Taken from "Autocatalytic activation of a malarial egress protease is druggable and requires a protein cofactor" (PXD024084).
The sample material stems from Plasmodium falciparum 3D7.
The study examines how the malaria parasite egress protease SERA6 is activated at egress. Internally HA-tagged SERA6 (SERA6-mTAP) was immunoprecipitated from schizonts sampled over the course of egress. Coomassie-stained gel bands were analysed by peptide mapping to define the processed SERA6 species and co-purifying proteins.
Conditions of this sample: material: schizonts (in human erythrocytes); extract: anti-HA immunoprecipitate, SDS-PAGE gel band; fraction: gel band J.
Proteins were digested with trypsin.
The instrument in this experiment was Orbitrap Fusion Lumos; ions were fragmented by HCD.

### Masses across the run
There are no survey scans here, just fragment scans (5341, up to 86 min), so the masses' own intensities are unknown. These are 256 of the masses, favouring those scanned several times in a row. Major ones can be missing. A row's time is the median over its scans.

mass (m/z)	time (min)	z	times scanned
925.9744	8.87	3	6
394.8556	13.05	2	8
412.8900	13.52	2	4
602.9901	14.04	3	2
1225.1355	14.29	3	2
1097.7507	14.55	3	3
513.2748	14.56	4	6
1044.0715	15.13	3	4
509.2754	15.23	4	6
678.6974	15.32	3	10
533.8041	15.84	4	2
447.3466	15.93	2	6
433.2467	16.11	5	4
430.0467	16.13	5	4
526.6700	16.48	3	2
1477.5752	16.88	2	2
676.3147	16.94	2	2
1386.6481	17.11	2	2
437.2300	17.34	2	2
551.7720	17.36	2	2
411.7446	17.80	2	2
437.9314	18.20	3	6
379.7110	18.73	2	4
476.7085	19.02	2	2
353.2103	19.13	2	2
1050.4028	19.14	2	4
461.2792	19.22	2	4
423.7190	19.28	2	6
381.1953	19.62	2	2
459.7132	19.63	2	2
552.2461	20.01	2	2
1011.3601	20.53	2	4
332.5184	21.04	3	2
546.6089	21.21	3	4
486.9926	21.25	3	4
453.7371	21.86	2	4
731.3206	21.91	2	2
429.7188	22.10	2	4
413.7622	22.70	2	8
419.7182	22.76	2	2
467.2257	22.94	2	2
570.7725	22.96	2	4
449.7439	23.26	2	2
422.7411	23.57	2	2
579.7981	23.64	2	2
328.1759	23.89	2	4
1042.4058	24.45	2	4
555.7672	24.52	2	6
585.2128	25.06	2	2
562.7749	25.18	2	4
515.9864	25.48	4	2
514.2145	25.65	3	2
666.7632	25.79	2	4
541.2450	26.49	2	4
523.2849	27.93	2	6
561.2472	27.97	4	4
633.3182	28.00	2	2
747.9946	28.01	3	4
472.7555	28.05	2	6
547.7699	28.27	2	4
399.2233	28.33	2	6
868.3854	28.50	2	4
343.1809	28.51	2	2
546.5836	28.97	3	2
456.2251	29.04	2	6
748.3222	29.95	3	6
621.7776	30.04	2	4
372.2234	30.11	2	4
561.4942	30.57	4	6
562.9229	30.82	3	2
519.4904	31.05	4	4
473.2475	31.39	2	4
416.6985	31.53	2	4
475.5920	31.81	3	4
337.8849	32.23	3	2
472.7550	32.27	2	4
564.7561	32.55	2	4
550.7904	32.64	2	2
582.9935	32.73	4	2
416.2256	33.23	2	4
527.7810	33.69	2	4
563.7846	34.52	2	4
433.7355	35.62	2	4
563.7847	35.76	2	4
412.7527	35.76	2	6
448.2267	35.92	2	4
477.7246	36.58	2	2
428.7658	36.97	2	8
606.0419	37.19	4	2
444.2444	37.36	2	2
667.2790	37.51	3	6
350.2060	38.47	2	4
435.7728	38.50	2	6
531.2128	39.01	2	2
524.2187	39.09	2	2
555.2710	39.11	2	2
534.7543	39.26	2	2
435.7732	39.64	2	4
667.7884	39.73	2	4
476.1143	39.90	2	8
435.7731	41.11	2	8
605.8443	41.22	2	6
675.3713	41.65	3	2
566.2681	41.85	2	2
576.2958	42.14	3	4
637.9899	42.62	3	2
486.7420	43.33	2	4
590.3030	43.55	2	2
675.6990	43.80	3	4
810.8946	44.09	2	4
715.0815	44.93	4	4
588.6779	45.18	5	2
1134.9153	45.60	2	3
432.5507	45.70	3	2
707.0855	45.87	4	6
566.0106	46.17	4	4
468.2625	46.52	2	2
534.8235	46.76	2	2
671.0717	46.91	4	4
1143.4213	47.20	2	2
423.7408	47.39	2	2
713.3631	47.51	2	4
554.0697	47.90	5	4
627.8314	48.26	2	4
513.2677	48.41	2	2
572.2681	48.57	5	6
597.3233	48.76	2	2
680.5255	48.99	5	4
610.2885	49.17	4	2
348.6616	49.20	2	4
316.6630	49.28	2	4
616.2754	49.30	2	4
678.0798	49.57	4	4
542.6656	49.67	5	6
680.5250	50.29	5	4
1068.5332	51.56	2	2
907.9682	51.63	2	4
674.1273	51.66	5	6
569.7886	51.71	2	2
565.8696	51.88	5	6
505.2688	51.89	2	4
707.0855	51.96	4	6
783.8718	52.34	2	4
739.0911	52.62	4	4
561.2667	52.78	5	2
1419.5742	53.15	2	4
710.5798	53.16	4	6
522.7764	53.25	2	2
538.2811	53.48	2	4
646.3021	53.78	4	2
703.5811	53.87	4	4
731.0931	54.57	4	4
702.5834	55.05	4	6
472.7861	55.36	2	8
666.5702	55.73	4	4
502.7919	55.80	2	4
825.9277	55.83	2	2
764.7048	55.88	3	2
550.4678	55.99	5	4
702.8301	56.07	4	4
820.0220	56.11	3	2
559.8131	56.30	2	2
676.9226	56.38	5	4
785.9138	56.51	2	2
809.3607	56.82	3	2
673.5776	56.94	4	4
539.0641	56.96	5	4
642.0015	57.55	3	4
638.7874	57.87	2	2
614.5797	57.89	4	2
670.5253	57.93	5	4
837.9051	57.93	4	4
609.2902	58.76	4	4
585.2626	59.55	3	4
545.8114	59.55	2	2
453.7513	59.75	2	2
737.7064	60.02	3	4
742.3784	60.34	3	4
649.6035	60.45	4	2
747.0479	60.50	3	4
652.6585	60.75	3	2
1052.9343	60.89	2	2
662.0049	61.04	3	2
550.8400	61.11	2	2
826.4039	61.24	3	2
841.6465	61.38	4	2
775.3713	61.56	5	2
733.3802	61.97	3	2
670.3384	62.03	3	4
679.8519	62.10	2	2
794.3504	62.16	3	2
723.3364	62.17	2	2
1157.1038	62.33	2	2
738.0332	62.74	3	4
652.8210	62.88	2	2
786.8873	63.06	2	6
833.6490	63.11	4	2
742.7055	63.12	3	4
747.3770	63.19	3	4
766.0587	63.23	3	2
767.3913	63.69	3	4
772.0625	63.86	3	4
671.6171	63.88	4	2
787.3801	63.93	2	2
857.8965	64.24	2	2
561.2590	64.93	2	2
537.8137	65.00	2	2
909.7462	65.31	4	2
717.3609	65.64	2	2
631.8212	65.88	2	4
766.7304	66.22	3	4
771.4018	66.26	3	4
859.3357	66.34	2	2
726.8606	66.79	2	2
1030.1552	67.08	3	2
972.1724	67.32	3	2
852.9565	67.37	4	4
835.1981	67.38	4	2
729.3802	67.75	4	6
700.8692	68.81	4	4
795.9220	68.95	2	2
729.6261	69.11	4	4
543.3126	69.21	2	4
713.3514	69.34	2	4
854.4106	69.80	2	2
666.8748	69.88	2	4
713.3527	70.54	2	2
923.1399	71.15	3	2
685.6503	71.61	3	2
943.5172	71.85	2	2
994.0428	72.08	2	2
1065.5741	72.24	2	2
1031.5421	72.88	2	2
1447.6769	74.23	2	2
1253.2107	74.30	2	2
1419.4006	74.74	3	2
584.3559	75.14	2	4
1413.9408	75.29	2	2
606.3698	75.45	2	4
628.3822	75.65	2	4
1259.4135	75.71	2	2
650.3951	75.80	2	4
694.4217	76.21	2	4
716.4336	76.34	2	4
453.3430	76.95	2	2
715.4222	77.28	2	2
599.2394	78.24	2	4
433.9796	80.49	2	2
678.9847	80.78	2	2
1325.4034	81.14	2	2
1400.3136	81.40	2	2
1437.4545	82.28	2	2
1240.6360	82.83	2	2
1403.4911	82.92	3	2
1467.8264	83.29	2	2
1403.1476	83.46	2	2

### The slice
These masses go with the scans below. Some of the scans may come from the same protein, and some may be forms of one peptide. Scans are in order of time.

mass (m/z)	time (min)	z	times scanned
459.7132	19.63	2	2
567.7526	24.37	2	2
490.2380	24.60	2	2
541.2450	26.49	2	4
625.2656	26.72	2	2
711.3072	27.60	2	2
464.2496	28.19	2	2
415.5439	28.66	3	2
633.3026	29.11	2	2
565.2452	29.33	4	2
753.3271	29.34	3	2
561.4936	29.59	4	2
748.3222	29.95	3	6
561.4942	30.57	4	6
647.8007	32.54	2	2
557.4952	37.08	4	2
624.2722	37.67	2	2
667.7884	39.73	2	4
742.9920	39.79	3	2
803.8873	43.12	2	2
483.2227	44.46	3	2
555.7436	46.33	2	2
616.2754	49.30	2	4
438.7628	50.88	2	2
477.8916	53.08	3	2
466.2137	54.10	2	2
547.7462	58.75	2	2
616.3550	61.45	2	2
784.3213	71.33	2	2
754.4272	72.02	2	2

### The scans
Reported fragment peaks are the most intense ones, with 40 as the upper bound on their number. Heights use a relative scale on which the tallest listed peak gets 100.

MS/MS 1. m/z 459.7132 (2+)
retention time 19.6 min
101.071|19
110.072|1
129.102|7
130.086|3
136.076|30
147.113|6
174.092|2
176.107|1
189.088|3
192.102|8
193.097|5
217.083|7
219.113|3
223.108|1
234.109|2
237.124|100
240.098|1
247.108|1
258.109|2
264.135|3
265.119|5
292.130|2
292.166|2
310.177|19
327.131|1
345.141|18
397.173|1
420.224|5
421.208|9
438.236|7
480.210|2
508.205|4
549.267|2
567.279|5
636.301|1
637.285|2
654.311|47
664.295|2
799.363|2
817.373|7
Possible sequences:
1) TYSEQYK (99%)
Matched peaks: imm Q 101.071; y1-18 129.102; y1-17 130.086; imm Y 136.076; y1 147.113; int. SE-28 189.088; int. SE 217.083; a2 237.124; int. EQ-18 240.098; b2-18 247.108; int. EQ 258.109; int. QY-28 264.135; b2 265.119; int. QY 292.130; y2-18 292.166; y2 310.177; int. SEQ-18 327.131; int. SEQ 345.141; y3-18 420.224; y3-17 421.208; y3 438.236; int. YSEQ 508.205; y4-18 549.267; y4 567.279; y5-18 636.301; y5-17 637.285; y5 654.311; y6-18 799.363; y6 817.373

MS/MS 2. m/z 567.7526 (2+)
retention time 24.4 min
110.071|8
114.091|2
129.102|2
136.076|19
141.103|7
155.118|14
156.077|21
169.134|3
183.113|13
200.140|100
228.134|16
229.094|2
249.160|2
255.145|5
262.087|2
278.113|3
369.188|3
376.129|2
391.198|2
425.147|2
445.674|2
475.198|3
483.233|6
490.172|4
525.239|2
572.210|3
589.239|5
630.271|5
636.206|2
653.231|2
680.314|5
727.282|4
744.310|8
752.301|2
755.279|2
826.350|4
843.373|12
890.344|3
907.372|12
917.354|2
Possible sequences:
1) NIYNM(+15.99)NNVH (99%)
Matched peaks: imm H 110.071; imm Y 136.076; y1 156.077; a2 200.140; b2 228.134; int. NN 229.094; y2 255.145; int. NM(+15.99) 262.087; int. YN 278.113; y3 369.188; int. NM(+15.99)N 376.129; b3 391.198; int. YNM(+15.99) 425.147; y7-17^2 445.674; int. M(+15.99)NNV 475.198; y4 483.233; int. NM(+15.99)NN 490.172; y5 630.271; y6-64 680.314; y6-17 727.282; y6 744.310; y7-64 843.373; y7-17 890.344; y7 907.372

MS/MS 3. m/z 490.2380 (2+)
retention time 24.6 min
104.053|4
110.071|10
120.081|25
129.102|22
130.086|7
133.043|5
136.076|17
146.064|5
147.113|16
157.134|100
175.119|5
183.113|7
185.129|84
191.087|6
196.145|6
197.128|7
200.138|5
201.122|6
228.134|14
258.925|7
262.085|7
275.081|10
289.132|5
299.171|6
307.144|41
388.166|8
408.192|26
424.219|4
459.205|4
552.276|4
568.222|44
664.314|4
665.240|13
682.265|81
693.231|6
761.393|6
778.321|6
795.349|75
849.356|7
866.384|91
Possible sequences:
1) IALNC(+57.02)TC(+57.02)K (99%)
Matched peaks: y1-18 129.102; y1-17 130.086; imm C(cam) 133.043; y1 147.113; a2 157.134; b2 185.129; int. LN-28 200.138; int. LN 228.134; int. C(+57.02)T 262.085; int. NC(+57.02) 275.081; y2-18 289.132; int. ALN 299.171; y2 307.144; int. LNC(+57.02) 388.166; y3 408.192; int. ALNC(+57.02) 459.205; y4 568.222; y5-17 665.240; y5 682.265; y6-17 778.321; y6 795.349; y7-17 849.356; y7 866.384

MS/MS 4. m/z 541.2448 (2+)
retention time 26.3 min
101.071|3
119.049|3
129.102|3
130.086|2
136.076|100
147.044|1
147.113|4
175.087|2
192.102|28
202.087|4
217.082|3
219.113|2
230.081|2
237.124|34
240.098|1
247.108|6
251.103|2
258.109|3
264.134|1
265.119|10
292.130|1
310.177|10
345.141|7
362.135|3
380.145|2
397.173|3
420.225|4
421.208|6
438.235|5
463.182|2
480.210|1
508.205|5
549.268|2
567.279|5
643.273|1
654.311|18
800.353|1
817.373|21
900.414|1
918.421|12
Compared with scan 1, the neutral mass is about 163.06 Da heavier. Shared peaks include scan 1's y1, y2, y3, y4, y5 and y6.
Possible sequences:
1) YTYSEQYK (99%)
Matched peaks: imm Q 101.071; y1-18 129.102; y1-17 130.086; imm Y 136.076; y1 147.113; int. SE 217.082; a2 237.124; int. EQ-18 240.098; b2-18 247.108; int. YS 251.103; int. EQ 258.109; int. QY-28 264.134; b2 265.119; int. QY 292.130; y2 310.177; int. SEQ 345.141; int. YSE-18 362.135; int. YSE 380.145; y3-18 420.225; y3-17 421.208; y3 438.235; int. YSEQ 508.205; y4-18 549.268; y4 567.279; y5 654.311; y6-17 800.353; y6 817.373; y7-18 900.414; y7 918.421

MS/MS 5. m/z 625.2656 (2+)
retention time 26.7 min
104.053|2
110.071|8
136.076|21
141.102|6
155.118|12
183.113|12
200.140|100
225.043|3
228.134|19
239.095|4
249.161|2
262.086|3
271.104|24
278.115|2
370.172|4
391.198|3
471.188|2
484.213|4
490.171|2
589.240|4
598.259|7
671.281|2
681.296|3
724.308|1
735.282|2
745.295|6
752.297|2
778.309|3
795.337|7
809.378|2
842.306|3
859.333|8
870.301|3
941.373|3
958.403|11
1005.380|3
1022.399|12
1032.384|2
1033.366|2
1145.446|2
Relative to scan 2, this peptide measures about 115.03 Da heavier. The peaks in common include scan 2's b2 and b3. Moved by the same mass: that scan's y1 to 271.104 (y2 here), y2 to 370.172 (y3 here), y3 to 484.213 (y4 here), y4 to 598.259 (y5 here), y5 to 745.295 (y6 here).
Possible sequences:
1) NIYNM(+15.99)NNVHD (99%)
Matched peaks: imm M 104.053; imm H 110.071; imm Y 136.076; a2 200.140; b2 228.134; int. NM(+15.99) 262.086; y2 271.104; int. YN 278.115; y3 370.172; b3 391.198; y4 484.213; int. NM(+15.99)NN 490.171; y5 598.259; y6-64 681.296; y6 745.295; y7-64 795.337; y7-17 842.306; y7 859.333; y8-64 958.403; y8-17 1005.380; y8 1022.399

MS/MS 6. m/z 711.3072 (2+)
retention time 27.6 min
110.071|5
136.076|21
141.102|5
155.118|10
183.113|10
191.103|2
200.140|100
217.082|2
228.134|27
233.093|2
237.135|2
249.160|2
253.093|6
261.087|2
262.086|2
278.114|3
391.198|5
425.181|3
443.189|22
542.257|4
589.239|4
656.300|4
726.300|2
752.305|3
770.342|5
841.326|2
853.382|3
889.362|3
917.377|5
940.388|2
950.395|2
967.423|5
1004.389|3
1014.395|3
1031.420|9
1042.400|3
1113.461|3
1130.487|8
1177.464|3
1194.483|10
Compared with scan 5, the neutral mass is about 172.08 Da heavier. Shared peaks include scan 5's b2 and b3. Shifted by that mass: that scan's y2 to 443.189 (y4 here), y3 to 542.257 (y5 here), y4 to 656.300 (y6 here), y5 to 770.342 (y7 here), y6 to 917.377 (y8 here).
Possible sequences:
1) NIYNM(+15.99)NNVHDTA (99%)
Matched peaks: imm H 110.071; imm Y 136.076; y2 191.103; a2 200.140; int. DT 217.082; b2 228.134; int. VH 237.135; int. HD 253.093; int. NM(+15.99) 262.086; int. YN 278.114; b3 391.198; y4-18 425.181; y4 443.189; y5 542.257; y6 656.300; y7 770.342; y8-64 853.382; y8 917.377; y9-64 967.423; y9-17 1014.395; y9 1031.420; y10-64 1130.487; y10-17 1177.464; y10 1194.483

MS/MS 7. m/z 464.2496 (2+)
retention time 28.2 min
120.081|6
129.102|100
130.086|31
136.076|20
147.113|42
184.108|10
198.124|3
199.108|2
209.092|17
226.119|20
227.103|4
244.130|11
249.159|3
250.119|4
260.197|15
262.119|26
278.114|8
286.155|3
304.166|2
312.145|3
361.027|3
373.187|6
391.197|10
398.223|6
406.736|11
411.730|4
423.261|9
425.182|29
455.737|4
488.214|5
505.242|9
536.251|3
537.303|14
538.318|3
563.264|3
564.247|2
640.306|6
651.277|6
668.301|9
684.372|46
Possible sequences:
1) DKFNYIK (99%)
Matched peaks: imm F 120.081; y1-18 129.102; y1-17 130.086; imm Y 136.076; y1 147.113; b2-18 226.119; b2-17 227.103; b2 244.130; int. NY-28 250.119; y2 260.197; int. FN 262.119; int. NY 278.114; b3-18 373.187; b3 391.197; y6-17^2 398.223; y6^2 406.736; y3 423.261; int. FNY 425.182; p-17^2 455.737; b4-17 488.214; b4 505.242; y4 537.303; a5 640.306; b5-17 651.277; b5 668.301; y5 684.372

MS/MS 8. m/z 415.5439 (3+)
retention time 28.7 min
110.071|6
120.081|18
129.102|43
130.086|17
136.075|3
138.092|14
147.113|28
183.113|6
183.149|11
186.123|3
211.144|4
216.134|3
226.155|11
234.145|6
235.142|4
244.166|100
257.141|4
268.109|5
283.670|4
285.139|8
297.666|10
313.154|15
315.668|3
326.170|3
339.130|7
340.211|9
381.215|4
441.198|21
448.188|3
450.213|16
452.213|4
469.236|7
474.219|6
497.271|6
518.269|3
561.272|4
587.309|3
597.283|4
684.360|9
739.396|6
Possible sequences:
1) M(+15.99)N(+0.98)GKLPIDDPK (95%)
Matched peaks: y1-18 129.102; y1-17 130.086; y1 147.113; y2-18 226.155; y2 244.166; int. PID 326.170; int. PIDD 441.198; b4 448.188; y4 474.219; b5-64 497.271; b5 561.272; y5 587.309; y6 684.360

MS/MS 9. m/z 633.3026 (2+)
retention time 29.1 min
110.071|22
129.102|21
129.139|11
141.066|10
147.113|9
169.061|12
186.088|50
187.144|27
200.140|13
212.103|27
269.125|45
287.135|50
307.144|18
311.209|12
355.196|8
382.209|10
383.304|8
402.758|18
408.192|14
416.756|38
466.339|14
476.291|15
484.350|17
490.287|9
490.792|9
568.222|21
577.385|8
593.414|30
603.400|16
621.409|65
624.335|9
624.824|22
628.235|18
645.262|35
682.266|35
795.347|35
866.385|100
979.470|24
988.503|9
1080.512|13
Against scan 3, this peptide measures about 286.13 Da heavier. Recurring here: scan 3's y1, y2, y3, y4, y5, y6 and y7.
Possible sequences:
1) ANTIALNC(+57.02)TC(+57.02)K (99%)
Matched peaks: y1-18 129.102; y1 147.113; b2-17 169.061; b2 186.088; b3-18 269.125; b3 287.135; y2 307.144; b4-18 382.209; y3 408.192; y4 568.222; y5 682.266; y6 795.347; y7 866.385; y8 979.470; y9 1080.512

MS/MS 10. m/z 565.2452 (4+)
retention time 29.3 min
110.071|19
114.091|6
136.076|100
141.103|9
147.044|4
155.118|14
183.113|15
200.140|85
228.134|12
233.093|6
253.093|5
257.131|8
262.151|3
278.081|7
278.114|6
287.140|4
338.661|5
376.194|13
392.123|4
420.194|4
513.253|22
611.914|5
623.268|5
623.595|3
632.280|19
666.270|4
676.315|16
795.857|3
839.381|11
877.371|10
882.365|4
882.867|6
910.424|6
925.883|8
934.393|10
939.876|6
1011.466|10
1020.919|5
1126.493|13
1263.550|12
Possible sequences:
1) NIYNM(+31.99)NNVHDTAYYHNSR (90%)
Matched peaks: imm H 110.071; imm Y 136.076; a2 200.140; b2 228.134; int. HD 253.093; y4^2 257.131; y2 262.151; int. NM(+31.99) 278.081; int. YN 278.114; y5^2 338.661; y3 376.194; int. NM(+31.99)N 392.123; y6^2 420.194; y4 513.253; y15^3 623.268; y10^2 632.280; y5 676.315; y13^2 795.857; y6 839.381; y14^2 877.371; y7 910.424; y15-17^2 925.883; y15^2 934.393; y8 1011.466; y9 1126.493; y10 1263.550

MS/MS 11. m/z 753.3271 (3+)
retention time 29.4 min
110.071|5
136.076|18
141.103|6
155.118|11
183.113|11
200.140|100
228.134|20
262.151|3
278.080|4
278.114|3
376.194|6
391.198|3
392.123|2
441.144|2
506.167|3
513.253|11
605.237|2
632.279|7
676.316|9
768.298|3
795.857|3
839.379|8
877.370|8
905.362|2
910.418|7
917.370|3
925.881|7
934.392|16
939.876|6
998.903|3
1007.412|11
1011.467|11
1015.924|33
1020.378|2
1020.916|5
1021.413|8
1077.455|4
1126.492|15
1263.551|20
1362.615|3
The same neutral mass as scan 10, at another charge and at about the same time. The peaks in common include scan 10's y7, y8, y9, y10, y10^2, y13^2, y14^2 and y15^2.
Possible sequences:
1) NIYNM(+31.99)NNVHDTAYYHNSR (90%)
Matched peaks: imm H 110.071; imm Y 136.076; a2 200.140; b2 228.134; y2 262.151; int. NM(+31.99) 278.080; int. YN 278.114; y3 376.194; b3 391.198; int. NM(+31.99)N 392.123; int. YNM(+31.99) 441.144; int. NM(+31.99)NN 506.167; y4 513.253; y10^2 632.279; y5 676.316; y13^2 795.857; y6 839.379; y14^2 877.370; y7 910.418; y15-17^2 925.881; y15^2 934.392; y16-17^2 1007.412; y8 1011.467; y16^2 1015.924; y9 1126.492; y10 1263.551; y11 1362.615

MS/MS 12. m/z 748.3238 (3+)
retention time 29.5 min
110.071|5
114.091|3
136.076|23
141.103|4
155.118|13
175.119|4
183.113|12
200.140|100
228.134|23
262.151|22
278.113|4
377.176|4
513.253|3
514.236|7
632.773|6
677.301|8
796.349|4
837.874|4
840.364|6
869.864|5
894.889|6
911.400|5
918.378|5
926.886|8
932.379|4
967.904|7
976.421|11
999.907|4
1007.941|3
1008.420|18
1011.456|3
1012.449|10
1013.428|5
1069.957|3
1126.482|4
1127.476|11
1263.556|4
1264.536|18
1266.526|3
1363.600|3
Compared with scan 6, the neutral mass is about 821.35 Da heavier. Recurring here: scan 6's b2. Shifted by that mass: scan 6's y2 to 1012.449 (y8 here), y4 to 1264.536 (y10 here), y5 to 1363.600 (y11 here).
Possible sequences:
1) NIYNM(+15.99)NNVHDTAYYHN(+0.98)SR (99%)
Matched peaks: imm H 110.071; imm Y 136.076; y1 175.119; a2 200.140; b2 228.134; y2 262.151; int. YN 278.113; y3 377.176; y4 514.236; y10^2 632.773; y5 677.301; y13^2 796.349; y6 840.364; y14^2 869.864; y15-64^2 894.889; y7 911.400; y15-17^2 918.378; y15^2 926.886; y16-64^2 976.421; y16-17^2 999.907; y16^2 1008.420; y8 1012.449; y9 1127.476; y10 1264.536; y11 1363.600

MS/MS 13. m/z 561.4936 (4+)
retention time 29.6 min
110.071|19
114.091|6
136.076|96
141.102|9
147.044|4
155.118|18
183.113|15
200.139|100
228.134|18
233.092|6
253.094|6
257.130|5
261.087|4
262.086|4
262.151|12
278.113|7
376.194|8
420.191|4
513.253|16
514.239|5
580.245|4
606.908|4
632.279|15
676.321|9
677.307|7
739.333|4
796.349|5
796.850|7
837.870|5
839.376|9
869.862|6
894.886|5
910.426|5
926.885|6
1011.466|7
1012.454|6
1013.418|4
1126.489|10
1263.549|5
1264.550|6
The same neutral mass as scan 12, in a different charge state and at about the same time. A modification may sit on another residue here, which would move the fragments between the two sites. Shared peaks include scan 12's b2, y2, y13^2, y14^2 and y15^2.
Possible sequences:
1) NIYNM(+15.99)NN(+0.98)VHDTAYYHNSR (70%)
2) NIYNM(+15.99)N(+0.98)NVHDTAYYHNSR (25%)
Localization is not certain.
Matched peaks (top candidate): imm H 110.071; imm Y 136.076; a2 200.139; b2 228.134; int. HD 253.094; y4^2 257.130; int. NM(+15.99) 262.086; y2 262.151; int. YN 278.113; y3 376.194; y6^2 420.191; y4 513.253; y14^3 580.245; y10^2 632.279; y5 676.321; y12^2 739.333; y13^2 796.349; y13^2 M+1 796.850; y14-64^2 837.870; y6 839.376; y14^2 869.862; y15-64^2 894.886; y7 910.426; y15^2 926.885; y8 1011.466; y9 1126.489; y10 1263.549; y10 M+1 1264.550

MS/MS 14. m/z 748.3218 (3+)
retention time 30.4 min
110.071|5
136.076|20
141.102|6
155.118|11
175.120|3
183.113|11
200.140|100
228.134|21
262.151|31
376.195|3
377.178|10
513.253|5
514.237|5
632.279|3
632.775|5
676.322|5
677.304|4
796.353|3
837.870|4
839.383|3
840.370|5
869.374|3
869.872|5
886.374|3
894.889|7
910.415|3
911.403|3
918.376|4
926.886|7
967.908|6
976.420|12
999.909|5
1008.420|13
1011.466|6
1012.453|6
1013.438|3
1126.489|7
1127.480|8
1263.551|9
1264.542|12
The same precursor as scan 12. Recurring here: scan 12's y8, y9, y10, y10^2, y13^2, y14^2, y15^2 and y16^2.
Possible sequences:
1) NIYNM(+15.99)NNVHDTAYYHN(+0.98)SR (65%)
2) NIYNM(+15.99)N(+0.98)NVHDTAYYHNSR (15%)
3) NIYNM(+15.99)NN(+0.98)VHDTAYYHNSR (10%)
Localization is not certain.
Matched peaks (top candidate): imm H 110.071; imm Y 136.076; y1 175.120; a2 200.140; b2 228.134; y2 262.151; y3 377.178; y4 514.237; y10^2 632.775; y5 677.304; y13^2 796.353; y14-64^2 837.870; y6 840.370; y14^2 869.872; y15-64^2 894.889; y7 911.403; y15-17^2 918.376; y15^2 926.886; y16-64^2 976.420; y16-17^2 999.909; y16^2 1008.420; y8 1012.453; y9 1127.480; y10 1264.542

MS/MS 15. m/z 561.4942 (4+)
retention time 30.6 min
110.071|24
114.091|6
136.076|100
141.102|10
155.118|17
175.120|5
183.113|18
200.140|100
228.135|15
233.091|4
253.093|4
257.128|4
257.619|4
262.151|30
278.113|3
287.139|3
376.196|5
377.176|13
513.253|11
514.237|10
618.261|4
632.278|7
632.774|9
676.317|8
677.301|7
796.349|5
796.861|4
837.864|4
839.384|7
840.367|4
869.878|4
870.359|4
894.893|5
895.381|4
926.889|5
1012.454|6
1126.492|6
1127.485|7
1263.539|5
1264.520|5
Same neutral mass as scan 12, at another charge. The peaks in common include scan 12's y6, y8, y9, y10, y10^2, y13^2, y14^2 and y15^2.
Possible sequences:
1) NIYNM(+15.99)NNVHDTAYYHN(+0.98)SR (70%)
2) NIYNM(+15.99)N(+0.98)NVHDTAYYHNSR (15%)
3) NIYNM(+15.99)NN(+0.98)VHDTAYYHNSR (10%)
Localization is not certain.
Matched peaks (top candidate): imm H 110.071; imm Y 136.076; y1 175.120; a2 200.140; b2 228.135; int. HD 253.093; y4^2 257.619; y2 262.151; int. YN 278.113; y3 377.176; y4 514.237; y15^3 618.261; y10^2 632.774; y5 677.301; y13^2 796.349; y14-64^2 837.864; y6 840.367; y14^2 869.878; y15-64^2 894.893; y15^2 926.889; y8 1012.454; y9 1127.485; y10 1264.520

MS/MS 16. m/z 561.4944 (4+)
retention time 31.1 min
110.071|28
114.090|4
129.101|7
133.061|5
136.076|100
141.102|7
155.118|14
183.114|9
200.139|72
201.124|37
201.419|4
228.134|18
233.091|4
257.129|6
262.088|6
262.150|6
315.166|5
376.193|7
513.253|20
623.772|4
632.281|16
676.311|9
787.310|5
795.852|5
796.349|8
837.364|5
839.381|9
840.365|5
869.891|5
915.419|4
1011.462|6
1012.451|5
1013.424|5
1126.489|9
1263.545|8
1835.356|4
Possible sequences:
1) NIYNM(+15.99)N(+0.98)NVHDTAYYHNSR (35%)
2) NIYN(+0.98)M(+15.99)NNVHDTAYYHNSR (30%)
3) NIYNM(+15.99)NN(+0.98)VHDTAYYHNSR (25%)
Matched peaks (top candidate): imm H 110.071; imm Y 136.076; a2 200.139; b2 228.134; y4^2 257.129; y2 262.150; y3 376.193; y4 513.253; y10-17^2 623.772; y10^2 632.281; y5 676.311; y13^2 796.349; y6 839.381; y8 1011.462; y9 1126.489; y10 1263.545

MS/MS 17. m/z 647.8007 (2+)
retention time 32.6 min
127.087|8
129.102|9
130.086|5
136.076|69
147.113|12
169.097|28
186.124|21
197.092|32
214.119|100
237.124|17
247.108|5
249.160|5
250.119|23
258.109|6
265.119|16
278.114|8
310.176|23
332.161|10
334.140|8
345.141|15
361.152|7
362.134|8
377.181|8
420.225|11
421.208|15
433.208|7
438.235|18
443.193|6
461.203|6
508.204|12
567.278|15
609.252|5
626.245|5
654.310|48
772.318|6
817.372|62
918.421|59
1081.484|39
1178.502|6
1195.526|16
Relative to scan 4, this peptide measures about 213.11 Da heavier. Shared peaks include scan 4's y1, y2, y3, y4, y5, y6 and y7.
Possible sequences:
1) VNYTYSEQYK (99%)
Matched peaks: y1-18 129.102; y1-17 130.086; imm Y 136.076; y1 147.113; a2 186.124; b2-17 197.092; b2 214.119; int. YT-28 237.124; int. YT-18 247.108; int. NY-28 250.119; int. EQ 258.109; int. YT 265.119; int. NY 278.114; y2 310.176; int. SEQ 345.141; b3 377.181; y3-18 420.225; y3-17 421.208; y3 438.235; b4-17 461.203; int. YSEQ 508.204; y4 567.278; y5 654.310; y6 817.372; y7 918.421; y8 1081.484; y9-17 1178.502; y9 1195.526

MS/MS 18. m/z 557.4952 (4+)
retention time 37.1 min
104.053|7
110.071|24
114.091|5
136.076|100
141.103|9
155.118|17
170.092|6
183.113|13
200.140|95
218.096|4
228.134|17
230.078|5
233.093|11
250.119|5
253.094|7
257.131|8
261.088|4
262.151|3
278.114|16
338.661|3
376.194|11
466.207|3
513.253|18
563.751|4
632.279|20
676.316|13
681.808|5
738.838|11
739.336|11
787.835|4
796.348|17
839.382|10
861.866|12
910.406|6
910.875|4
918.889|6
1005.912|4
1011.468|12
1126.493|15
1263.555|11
Relative to scan 12, the neutral mass is about 16.00 Da lighter. Recurring here: that scan's b2, y2 and y13^2. Shifted by that mass, divided by the ion's charge: scan 12's y14^2 to 861.866, y15^2 to 918.889.
Possible sequences:
1) NIYNMN(+0.98)NVHDTAYYHNSR (75%)
2) NIYNMNN(+0.98)VHDTAYYHNSR (25%)
Localization is not certain.
Matched peaks (top candidate): imm M 104.053; imm H 110.071; imm Y 136.076; a2 200.140; b2 228.134; int. N(+0.98)N 230.078; int. YN-28 250.119; int. HD 253.094; y4^2 257.131; y2 262.151; int. YN 278.114; y5^2 338.661; y3 376.194; int. N(+0.98)NVH 466.207; y4 513.253; y9^2 563.751; y10^2 632.279; y5 676.316; y11^2 681.808; y12^2 738.838; y12^2 M+1 739.336; y13-17^2 787.835; y13^2 796.348; y6 839.382; y14^2 861.866; y7 910.406; y15^2 918.889; y8 1011.468; y9 1126.493; y10 1263.555

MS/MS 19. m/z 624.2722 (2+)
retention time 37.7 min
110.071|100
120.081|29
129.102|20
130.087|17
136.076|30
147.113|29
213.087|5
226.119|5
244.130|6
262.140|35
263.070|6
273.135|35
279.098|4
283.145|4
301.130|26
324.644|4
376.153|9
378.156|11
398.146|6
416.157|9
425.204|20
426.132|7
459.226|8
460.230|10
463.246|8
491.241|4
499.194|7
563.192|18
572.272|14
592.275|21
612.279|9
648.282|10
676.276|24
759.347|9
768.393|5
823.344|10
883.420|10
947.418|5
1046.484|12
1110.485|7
Possible sequences:
1) HYDM(+15.99)IFYDK (99%)
Matched peaks: imm H 110.071; imm F 120.081; y1-18 129.102; y1-17 130.087; imm Y 136.076; y1 147.113; y2-18 244.130; y2 262.140; int. DM(+15.99) 263.070; a2 273.135; int. YD 279.098; b2 301.130; int. DM(+15.99)I 376.153; b3-18 398.146; b3 416.157; y3 425.204; int. YDM(+15.99) 426.132; b4-64 499.194; b4 563.192; y4 572.272; p-64^2 592.275; b5-64 612.279; a5 648.282; b5 676.276; b6-64 759.347; y6-64 768.393; b6 823.344; y7-64 883.420; y7 947.418; y8-64 1046.484; y8 1110.485

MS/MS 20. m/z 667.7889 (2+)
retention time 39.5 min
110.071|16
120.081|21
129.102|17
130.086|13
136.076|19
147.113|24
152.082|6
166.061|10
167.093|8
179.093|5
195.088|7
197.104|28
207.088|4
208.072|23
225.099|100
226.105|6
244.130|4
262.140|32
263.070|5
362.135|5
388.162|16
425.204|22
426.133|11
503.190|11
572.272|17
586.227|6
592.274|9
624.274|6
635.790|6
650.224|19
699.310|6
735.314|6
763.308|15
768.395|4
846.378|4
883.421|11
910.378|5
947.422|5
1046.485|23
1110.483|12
Against scan 19, the neutral mass is about 87.03 Da heavier. Recurring here: scan 19's y1, y2, y3, y4, y7 and y8. Moved by the same mass: that scan's b2 to 388.162 (b3 here), b3 to 503.190 (b4 here), b4 to 650.224 (b5 here), b5 to 763.308 (b6 here), b6 to 910.378 (b7 here).
Possible sequences:
1) SHYDM(+15.99)IFYDK (99%)
Matched peaks: imm H 110.071; imm F 120.081; y1-18 129.102; y1-17 130.086; imm Y 136.076; y1 147.113; a2 197.104; b2-18 207.088; b2 225.099; b2 M+1 226.105; y2-18 244.130; y2 262.140; int. DM(+15.99) 263.070; b3 388.162; y3 425.204; int. YDM(+15.99) 426.133; b4 503.190; y4 572.272; b5-64 586.227; y9-64^2 592.274; y9^2 624.274; p-64^2 635.790; b5 650.224; b6-64 699.310; a6 735.314; b6 763.308; y6-64 768.395; b7-64 846.378; y7-64 883.421; b7 910.378; y7 947.422; y8-64 1046.485; y8 1110.483

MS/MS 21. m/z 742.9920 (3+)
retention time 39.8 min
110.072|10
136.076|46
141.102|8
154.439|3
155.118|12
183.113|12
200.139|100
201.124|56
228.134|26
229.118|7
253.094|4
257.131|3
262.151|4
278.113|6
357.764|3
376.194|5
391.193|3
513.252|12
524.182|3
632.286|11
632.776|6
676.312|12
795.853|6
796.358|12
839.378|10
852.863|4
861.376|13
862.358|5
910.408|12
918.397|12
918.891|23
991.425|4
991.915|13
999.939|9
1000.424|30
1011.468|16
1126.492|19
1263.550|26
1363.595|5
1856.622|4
Relative to scan 12, this peptide measures about 16.00 Da lighter. Recurring here: that scan's b2 and y2. Moved by the same mass, divided by the ion's charge: scan 12's y15^2 to 918.891, y16^2 to 1000.424.
Possible sequences:
1) NIYN(+0.98)MNNVHDTAYYHNSR (85%)
Matched peaks: imm H 110.072; imm Y 136.076; a2 200.139; b2 228.134; int. HD 253.094; y4^2 257.131; y2 262.151; y3 376.194; b3 391.193; y4 513.252; int. YN(+0.98)MN 524.182; y5 676.312; y13^2 795.853; y13^2 M+1 796.358; y6 839.378; y14-17^2 852.863; y14^2 861.376; y7 910.408; y15^2 918.891; y16-18^2 991.425; y16-17^2 991.915; y16^2 1000.424; y8 1011.468; y9 1126.492; y10 1263.550

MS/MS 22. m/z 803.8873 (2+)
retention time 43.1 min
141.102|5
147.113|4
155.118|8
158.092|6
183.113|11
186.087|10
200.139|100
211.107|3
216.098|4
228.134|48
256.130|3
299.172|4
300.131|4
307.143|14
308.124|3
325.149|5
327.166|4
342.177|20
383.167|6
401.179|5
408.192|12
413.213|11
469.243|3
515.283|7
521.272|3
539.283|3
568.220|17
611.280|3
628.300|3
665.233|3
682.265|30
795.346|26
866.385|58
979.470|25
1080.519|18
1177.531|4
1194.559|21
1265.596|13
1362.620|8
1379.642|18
Against scan 9, the neutral mass is about 341.17 Da heavier. Recurring here: that scan's y2, y3, y4, y5, y6, y7, y8 and y9. Moved by the same mass: that scan's b3 to 628.300 (b6 here).
Possible sequences:
1) NINANTIALNC(+57.02)TC(+57.02)K (99%)
Matched peaks: y1 147.113; int. NA-28 158.092; int. NA 186.087; a2 200.139; b2-17 211.107; int. NT 216.098; b2 228.134; int. INA 299.172; int. NAN 300.131; y2 307.143; b3-17 325.149; b3 342.177; int. NANT 401.179; y3 408.192; b4 413.213; y4 568.220; b6-17 611.280; b6 628.300; y5-17 665.233; y5 682.265; y6 795.346; y7 866.385; y8 979.470; y9 1080.519; y10-17 1177.531; y10 1194.559; y11 1265.596; y12-17 1362.620; y12 1379.642

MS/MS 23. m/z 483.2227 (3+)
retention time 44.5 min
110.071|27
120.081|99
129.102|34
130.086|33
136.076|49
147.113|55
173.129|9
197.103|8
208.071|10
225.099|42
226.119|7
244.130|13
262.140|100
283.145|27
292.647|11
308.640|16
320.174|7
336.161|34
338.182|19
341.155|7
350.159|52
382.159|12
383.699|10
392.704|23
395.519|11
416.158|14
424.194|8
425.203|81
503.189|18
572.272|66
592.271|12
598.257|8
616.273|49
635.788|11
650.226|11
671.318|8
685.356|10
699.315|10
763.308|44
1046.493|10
Relative to scan 20, this peptide measures about 113.08 Da heavier. Shared peaks include scan 20's y1, y2, y3 and y4. Shifted by that mass: that scan's b2 to 338.182 (b3 here), b4 to 616.273 (b5 here), b5 to 763.308 (b6 here).
Possible sequences:
1) LSHYDM(+15.99)IFYDK (99%)
Matched peaks: imm H 110.071; imm F 120.081; y1-18 129.102; y1-17 130.086; imm Y 136.076; y1 147.113; a2 173.129; int. SH-28 197.103; int. SH 225.099; y2-18 244.130; y2 262.140; b5^2 308.640; b3-18 320.174; b3 338.182; b6^2 382.159; int. HYD 416.158; y3 425.203; int. SHYD 503.189; y4 572.272; b5-18 598.257; b5 616.273; y5 685.356; b6-64 699.315; b6 763.308

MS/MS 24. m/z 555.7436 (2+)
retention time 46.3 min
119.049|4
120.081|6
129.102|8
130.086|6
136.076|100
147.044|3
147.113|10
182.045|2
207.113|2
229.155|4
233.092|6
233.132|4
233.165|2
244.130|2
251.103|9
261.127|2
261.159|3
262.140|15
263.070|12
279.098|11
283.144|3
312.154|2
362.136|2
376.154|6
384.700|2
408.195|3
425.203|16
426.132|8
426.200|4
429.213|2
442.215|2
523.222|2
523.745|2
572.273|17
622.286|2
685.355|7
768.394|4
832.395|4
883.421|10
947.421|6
Against scan 19, the neutral mass is about 137.06 Da lighter. The peaks in common include that scan's y1, y2, y3, y4 and y7. Moved by the same mass: scan 19's b3 to 279.098 (b2 here), b4 to 426.132 (b3 here).
Possible sequences:
1) YDM(+15.99)IFYDK (99%)
Matched peaks: imm F 120.081; y1-18 129.102; y1-17 130.086; imm Y 136.076; y1 147.113; int. M(+15.99)I-28 233.132; int. IF-28 233.165; y2-18 244.130; a2 251.103; int. M(+15.99)I 261.127; int. IF 261.159; y2 262.140; int. DM(+15.99) 263.070; b2 279.098; b3-64 362.136; int. DM(+15.99)I 376.154; int. M(+15.99)IF 408.195; y3 425.203; b3 426.132; int. DM(+15.99)IF 523.222; p-64^2 523.745; y4 572.273; b5-64 622.286; y5 685.355; y6-64 768.394; y6 832.395; y7-64 883.421; y7 947.421

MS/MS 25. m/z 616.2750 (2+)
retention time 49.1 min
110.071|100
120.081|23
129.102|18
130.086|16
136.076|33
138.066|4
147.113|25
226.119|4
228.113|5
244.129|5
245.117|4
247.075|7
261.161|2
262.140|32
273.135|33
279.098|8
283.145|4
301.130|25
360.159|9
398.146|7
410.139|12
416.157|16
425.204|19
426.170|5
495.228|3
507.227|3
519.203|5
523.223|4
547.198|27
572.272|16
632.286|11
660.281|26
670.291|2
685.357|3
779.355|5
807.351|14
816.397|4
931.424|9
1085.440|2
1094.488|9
Relative to scan 19, this peptide measures about 15.99 Da lighter. Recurring here: scan 19's b2, b3, y1, y2, y3 and y4. Moved by the same mass: that scan's b4 to 547.198, b5 to 660.281, b6 to 807.351, y7 to 931.424, y8 to 1094.488.
Possible sequences:
1) HYDMIFYDK (99%)
Matched peaks: imm H 110.071; imm F 120.081; y1-18 129.102; y1-17 130.086; imm Y 136.076; y1 147.113; y2-18 244.129; y2-17 245.117; int. DM 247.075; int. IF 261.161; y2 262.140; a2 273.135; int. YD 279.098; b2 301.130; int. DMI 360.159; b3-18 398.146; int. YDM 410.139; b3 416.157; y3 425.204; int. DMIF 507.227; a4 519.203; int. YDMI 523.223; b4 547.198; y4 572.272; a5 632.286; b5 660.281; y5 685.357; a6 779.355; b6 807.351; y6 816.397; y7 931.424; b8 1085.440; y8 1094.488

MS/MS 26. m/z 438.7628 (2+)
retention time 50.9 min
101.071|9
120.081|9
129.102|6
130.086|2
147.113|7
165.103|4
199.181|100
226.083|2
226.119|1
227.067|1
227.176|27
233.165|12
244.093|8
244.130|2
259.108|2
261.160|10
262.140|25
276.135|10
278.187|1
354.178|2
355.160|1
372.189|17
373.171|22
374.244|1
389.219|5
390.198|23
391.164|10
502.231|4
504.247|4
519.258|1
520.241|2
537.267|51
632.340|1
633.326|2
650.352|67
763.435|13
Possible sequences:
1) LIIFQDK (99%)
Matched peaks: imm Q 101.071; imm F 120.081; y1-18 129.102; y1-17 130.086; y1 147.113; a2 199.181; b2 227.176; int. IF-28 233.165; int. QD 244.093; y2-18 244.130; int. IF 261.160; y2 262.140; int. FQ 276.135; y3-18 372.189; y3-17 373.171; int. IIF 374.244; int. IFQ 389.219; y3 390.198; int. FQD 391.164; int. IFQD 504.247; y4-18 519.258; y4-17 520.241; y4 537.267; y5-18 632.340; y5-17 633.326; y5 650.352; y6 763.435

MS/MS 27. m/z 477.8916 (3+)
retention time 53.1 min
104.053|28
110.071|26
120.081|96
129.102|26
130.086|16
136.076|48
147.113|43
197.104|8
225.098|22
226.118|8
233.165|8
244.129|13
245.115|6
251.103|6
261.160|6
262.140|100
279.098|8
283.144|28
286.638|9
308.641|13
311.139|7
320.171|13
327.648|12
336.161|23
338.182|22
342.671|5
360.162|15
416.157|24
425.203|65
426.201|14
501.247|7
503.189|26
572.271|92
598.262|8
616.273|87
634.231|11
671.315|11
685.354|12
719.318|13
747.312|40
Compared with scan 23, this peptide measures about 15.99 Da lighter. Shared peaks include scan 23's b3, b5, b5^2, y1, y2, y3, y4 and y5. Shifted by that mass: scan 23's b6 to 747.312.
Possible sequences:
1) LSHYDMIFYDK (99%)
Matched peaks: imm M 104.053; imm H 110.071; imm F 120.081; y1-18 129.102; y1-17 130.086; imm Y 136.076; y1 147.113; int. SH-28 197.104; int. SH 225.098; int. IF-28 233.165; y2-18 244.129; y2-17 245.115; int. YD-28 251.103; int. IF 261.160; y2 262.140; int. YD 279.098; int. FY-28 283.144; y4^2 286.638; b5^2 308.641; int. FY 311.139; b3-18 320.171; b3 338.182; int. HYD 416.157; y3 425.203; b4 501.247; int. SHYD 503.189; y4 572.271; b5-18 598.262; b5 616.273; y5 685.354; a6 719.318; b6 747.312

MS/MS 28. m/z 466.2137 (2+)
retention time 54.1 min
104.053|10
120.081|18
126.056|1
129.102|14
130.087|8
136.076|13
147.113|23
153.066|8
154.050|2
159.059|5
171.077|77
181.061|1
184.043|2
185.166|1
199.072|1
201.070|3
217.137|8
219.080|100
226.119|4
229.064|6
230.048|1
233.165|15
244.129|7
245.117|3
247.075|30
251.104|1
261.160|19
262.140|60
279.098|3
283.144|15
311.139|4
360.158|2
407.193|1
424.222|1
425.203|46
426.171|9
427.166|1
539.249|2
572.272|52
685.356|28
Against scan 25, the neutral mass is about 300.12 Da lighter. Shared peaks include scan 25's y1, y2, y3, y4 and y5. Moved by the same mass: scan 25's b4 to 247.075 (b2 here), b5 to 360.158 (b3 here).
Possible sequences:
1) DMIFYDK (99%)
Matched peaks: imm M 104.053; imm F 120.081; y1-18 129.102; y1-17 130.087; imm Y 136.076; y1 147.113; a2 219.080; b2-18 229.064; int. IF-28 233.165; y2-18 244.129; y2-17 245.117; b2 247.075; int. YD-28 251.104; int. IF 261.160; y2 262.140; int. YD 279.098; int. FY-28 283.144; int. FY 311.139; b3 360.158; y3-18 407.193; int. IFY 424.222; y3 425.203; int. IFYD 539.249; y4 572.272; y5 685.356

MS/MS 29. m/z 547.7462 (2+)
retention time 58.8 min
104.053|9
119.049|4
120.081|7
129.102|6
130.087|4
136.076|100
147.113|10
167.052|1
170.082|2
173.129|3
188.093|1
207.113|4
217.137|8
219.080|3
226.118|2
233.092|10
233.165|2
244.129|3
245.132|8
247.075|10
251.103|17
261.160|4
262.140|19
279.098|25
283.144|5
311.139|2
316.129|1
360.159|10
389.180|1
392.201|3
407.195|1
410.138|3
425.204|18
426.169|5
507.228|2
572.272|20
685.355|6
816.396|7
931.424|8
Compared with scan 24, the neutral mass is about 15.99 Da lighter. Shared peaks include scan 24's b2, y1, y2, y3, y4 and y5. Moved by the same mass: that scan's b3 to 410.138, y6 to 816.396, y7 to 931.424.
Possible sequences:
1) YDMIFYDK (99%)
Matched peaks: imm M 104.053; imm F 120.081; y1-18 129.102; y1-17 130.087; imm Y 136.076; y1 147.113; int. MI-28 217.137; int. DM-28 219.080; int. IF-28 233.165; y2-18 244.129; int. MI 245.132; int. DM 247.075; a2 251.103; int. IF 261.160; y2 262.140; b2 279.098; int. FY-28 283.144; int. FY 311.139; int. DMI 360.159; int. MIF 392.201; y3-18 407.195; b3 410.138; y3 425.204; int. FYD 426.169; int. DMIF 507.228; y4 572.272; y5 685.355; y6 816.396; y7 931.424

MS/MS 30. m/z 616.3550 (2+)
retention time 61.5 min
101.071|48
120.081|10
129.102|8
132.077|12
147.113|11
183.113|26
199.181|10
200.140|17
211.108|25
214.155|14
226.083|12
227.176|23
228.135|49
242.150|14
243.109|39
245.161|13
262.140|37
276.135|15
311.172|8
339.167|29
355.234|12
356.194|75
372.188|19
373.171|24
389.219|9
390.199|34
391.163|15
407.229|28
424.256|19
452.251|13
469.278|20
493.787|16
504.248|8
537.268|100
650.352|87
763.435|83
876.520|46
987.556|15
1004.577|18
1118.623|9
Compared with scan 26, this peptide measures about 355.18 Da heavier. Shared peaks include scan 26's y1, y2, y3, y4, y5 and y6.
Possible sequences:
1) LNQLIIFQDK (99%)
Matched peaks: imm Q 101.071; imm F 120.081; y1-18 129.102; y1 147.113; int. LI-28 199.181; a2 200.140; b2-17 211.108; int. QL-28 214.155; int. LI 227.176; b2 228.135; int. QL 242.150; int. NQ 243.109; y2 262.140; int. FQ 276.135; b3-17 339.167; int. QLI 355.234; b3 356.194; y3-18 372.188; y3-17 373.171; int. IFQ 389.219; y3 390.199; int. FQD 391.163; b4-17 452.251; b4 469.278; y8-18^2 493.787; int. IFQD 504.248; y4 537.268; y5 650.352; y6 763.435; y7 876.520; y8-17 987.556; y8 1004.577; y9 1118.623

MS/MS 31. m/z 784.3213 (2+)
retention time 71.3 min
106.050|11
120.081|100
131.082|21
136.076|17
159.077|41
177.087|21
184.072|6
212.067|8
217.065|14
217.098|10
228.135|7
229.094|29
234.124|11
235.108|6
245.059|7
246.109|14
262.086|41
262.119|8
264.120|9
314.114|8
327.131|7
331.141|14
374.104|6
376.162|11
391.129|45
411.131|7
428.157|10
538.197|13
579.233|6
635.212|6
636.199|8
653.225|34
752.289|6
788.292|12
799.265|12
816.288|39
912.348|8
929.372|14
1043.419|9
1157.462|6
Possible sequences:
1) M(+15.99)NEFDYINNFSAS (99%)
Matched peaks: y1 106.050; imm F 120.081; imm Y 136.076; y2-18 159.077; y2 177.087; int. FS-18 217.098; int. IN 228.135; int. NN 229.094; int. NF-28 234.124; int. FS 235.108; b2-17 245.059; y3-18 246.109; b2 262.086; int. NF 262.119; y3 264.120; b3-64 327.131; b3-17 374.104; int. NNF 376.162; b3 391.129; b4 538.197; b5-18 635.212; b5-17 636.199; b5 653.225; b6-64 752.289; a6 788.292; b6-17 799.265; b6 816.288; b7-17 912.348; b7 929.372; b8 1043.419; b9 1157.462

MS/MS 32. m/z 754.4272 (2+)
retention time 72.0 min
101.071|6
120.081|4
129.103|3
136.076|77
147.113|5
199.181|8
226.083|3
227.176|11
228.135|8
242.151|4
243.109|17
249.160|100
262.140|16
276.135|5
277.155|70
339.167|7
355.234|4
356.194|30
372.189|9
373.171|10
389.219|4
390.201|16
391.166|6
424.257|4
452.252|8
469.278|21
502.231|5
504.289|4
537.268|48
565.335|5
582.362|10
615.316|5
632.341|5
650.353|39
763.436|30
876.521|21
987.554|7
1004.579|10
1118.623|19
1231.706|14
Relative to scan 30, the neutral mass is about 276.14 Da heavier. The peaks in common include scan 30's y2, y3, y4, y5, y6, y7, y8 and y9. Shifted by that mass: that scan's b3 to 632.341 (b5 here).
Possible sequences:
1) YLLNQLIIFQDK (99%)
Matched peaks: imm Q 101.071; imm F 120.081; y1-18 129.103; imm Y 136.076; y1 147.113; int. LL-28 199.181; int. LL 227.176; int. LN 228.135; int. QL 242.151; int. NQ 243.109; a2 249.160; y2 262.140; int. FQ 276.135; b2 277.155; int. QLI 355.234; int. LNQ 356.194; y3-18 372.189; y3-17 373.171; int. IFQ 389.219; y3 390.201; int. LLNQ 469.278; y4 537.268; b5-17 615.316; b5 632.341; y5 650.353; y6 763.436; y7 876.521; y8-17 987.554; y8 1004.579; y9 1118.623; y10 1231.706

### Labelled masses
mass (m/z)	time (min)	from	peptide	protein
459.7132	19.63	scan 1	TYSEQYK	Merozoite surface protein MSA180 (Q8IJQ4)
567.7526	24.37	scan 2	NIYNM(+15.99)NNVH	Merozoite surface protein MSA180 (Q8IJQ4)
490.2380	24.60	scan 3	IALNC(+57.02)TC(+57.02)K	Merozoite surface protein MSA180 (Q8IJQ4)
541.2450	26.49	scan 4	YTYSEQYK	Merozoite surface protein MSA180 (Q8IJQ4)
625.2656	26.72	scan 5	NIYNM(+15.99)NNVHD	Merozoite surface protein MSA180 (Q8IJQ4)
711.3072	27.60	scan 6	NIYNM(+15.99)NNVHDTA	Merozoite surface protein MSA180 (Q8IJQ4)
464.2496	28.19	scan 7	DKFNYIK	Merozoite surface protein MSA180 (Q8IJQ4)
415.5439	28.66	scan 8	M(+15.99)N(+0.98)GKLPIDDPK	Merozoite surface protein MSA180 (Q8IJQ4)
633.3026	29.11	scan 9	ANTIALNC(+57.02)TC(+57.02)K	Merozoite surface protein MSA180 (Q8IJQ4)
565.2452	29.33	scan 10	NIYNM(+31.99)NNVHDTAYYHNSR	Merozoite surface protein MSA180 (Q8IJQ4)
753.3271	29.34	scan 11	NIYNM(+31.99)NNVHDTAYYHNSR	Merozoite surface protein MSA180 (Q8IJQ4)
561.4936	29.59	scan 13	NIYNM(+15.99)NN(+0.98)VHDTAYYHNSR (site uncertain)	Merozoite surface protein MSA180 (Q8IJQ4)
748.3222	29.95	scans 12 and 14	NIYNM(+15.99)NNVHDTAYYHN(+0.98)SR	Merozoite surface protein MSA180 (Q8IJQ4)
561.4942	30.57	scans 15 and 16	NIYNM(+15.99)NNVHDTAYYHN(+0.98)SR (site uncertain)	Merozoite surface protein MSA180 (Q8IJQ4)
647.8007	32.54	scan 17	VNYTYSEQYK	Merozoite surface protein MSA180 (Q8IJQ4)
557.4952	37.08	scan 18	NIYNMN(+0.98)NVHDTAYYHNSR (site uncertain)	Merozoite surface protein MSA180 (Q8IJQ4)
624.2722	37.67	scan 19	HYDM(+15.99)IFYDK	Merozoite surface protein MSA180 (Q8IJQ4)
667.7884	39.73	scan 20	SHYDM(+15.99)IFYDK	Merozoite surface protein MSA180 (Q8IJQ4)
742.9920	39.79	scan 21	NIYN(+0.98)MNNVHDTAYYHNSR	Merozoite surface protein MSA180 (Q8IJQ4)
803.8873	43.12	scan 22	NINANTIALNC(+57.02)TC(+57.02)K	Merozoite surface protein MSA180 (Q8IJQ4)
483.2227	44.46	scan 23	LSHYDM(+15.99)IFYDK	Merozoite surface protein MSA180 (Q8IJQ4)
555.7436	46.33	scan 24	YDM(+15.99)IFYDK	Merozoite surface protein MSA180 (Q8IJQ4)
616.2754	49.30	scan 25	HYDMIFYDK	Merozoite surface protein MSA180 (Q8IJQ4)
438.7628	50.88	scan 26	LIIFQDK	Merozoite surface protein MSA180 (Q8IJQ4)
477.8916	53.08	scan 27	LSHYDMIFYDK	Merozoite surface protein MSA180 (Q8IJQ4)
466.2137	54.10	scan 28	DMIFYDK	Merozoite surface protein MSA180 (Q8IJQ4)
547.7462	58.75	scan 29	YDMIFYDK	Merozoite surface protein MSA180 (Q8IJQ4)
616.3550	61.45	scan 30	LNQLIIFQDK	Merozoite surface protein MSA180 (Q8IJQ4)
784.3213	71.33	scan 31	M(+15.99)NEFDYINNFSAS	Merozoite surface protein MSA180 (Q8IJQ4)
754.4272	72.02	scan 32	YLLNQLIIFQDK	Merozoite surface protein MSA180 (Q8IJQ4)

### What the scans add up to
- Scans 1, 2, 3, 4, 5, 6, 7, 8, 9, 10, 11, 12, 13, 14, 15, 16, 17, 18, 19, 20, 21, 22, 23, 24, 25, 26, 27, 28, 29, 30, 31 and 32: 21 peptides of Merozoite surface protein MSA180 (PF3D7_1014100, Q8IJQ4). These scans cover residues 582-592, 625-638, 643-652 and 662-720 of its 1455 residues.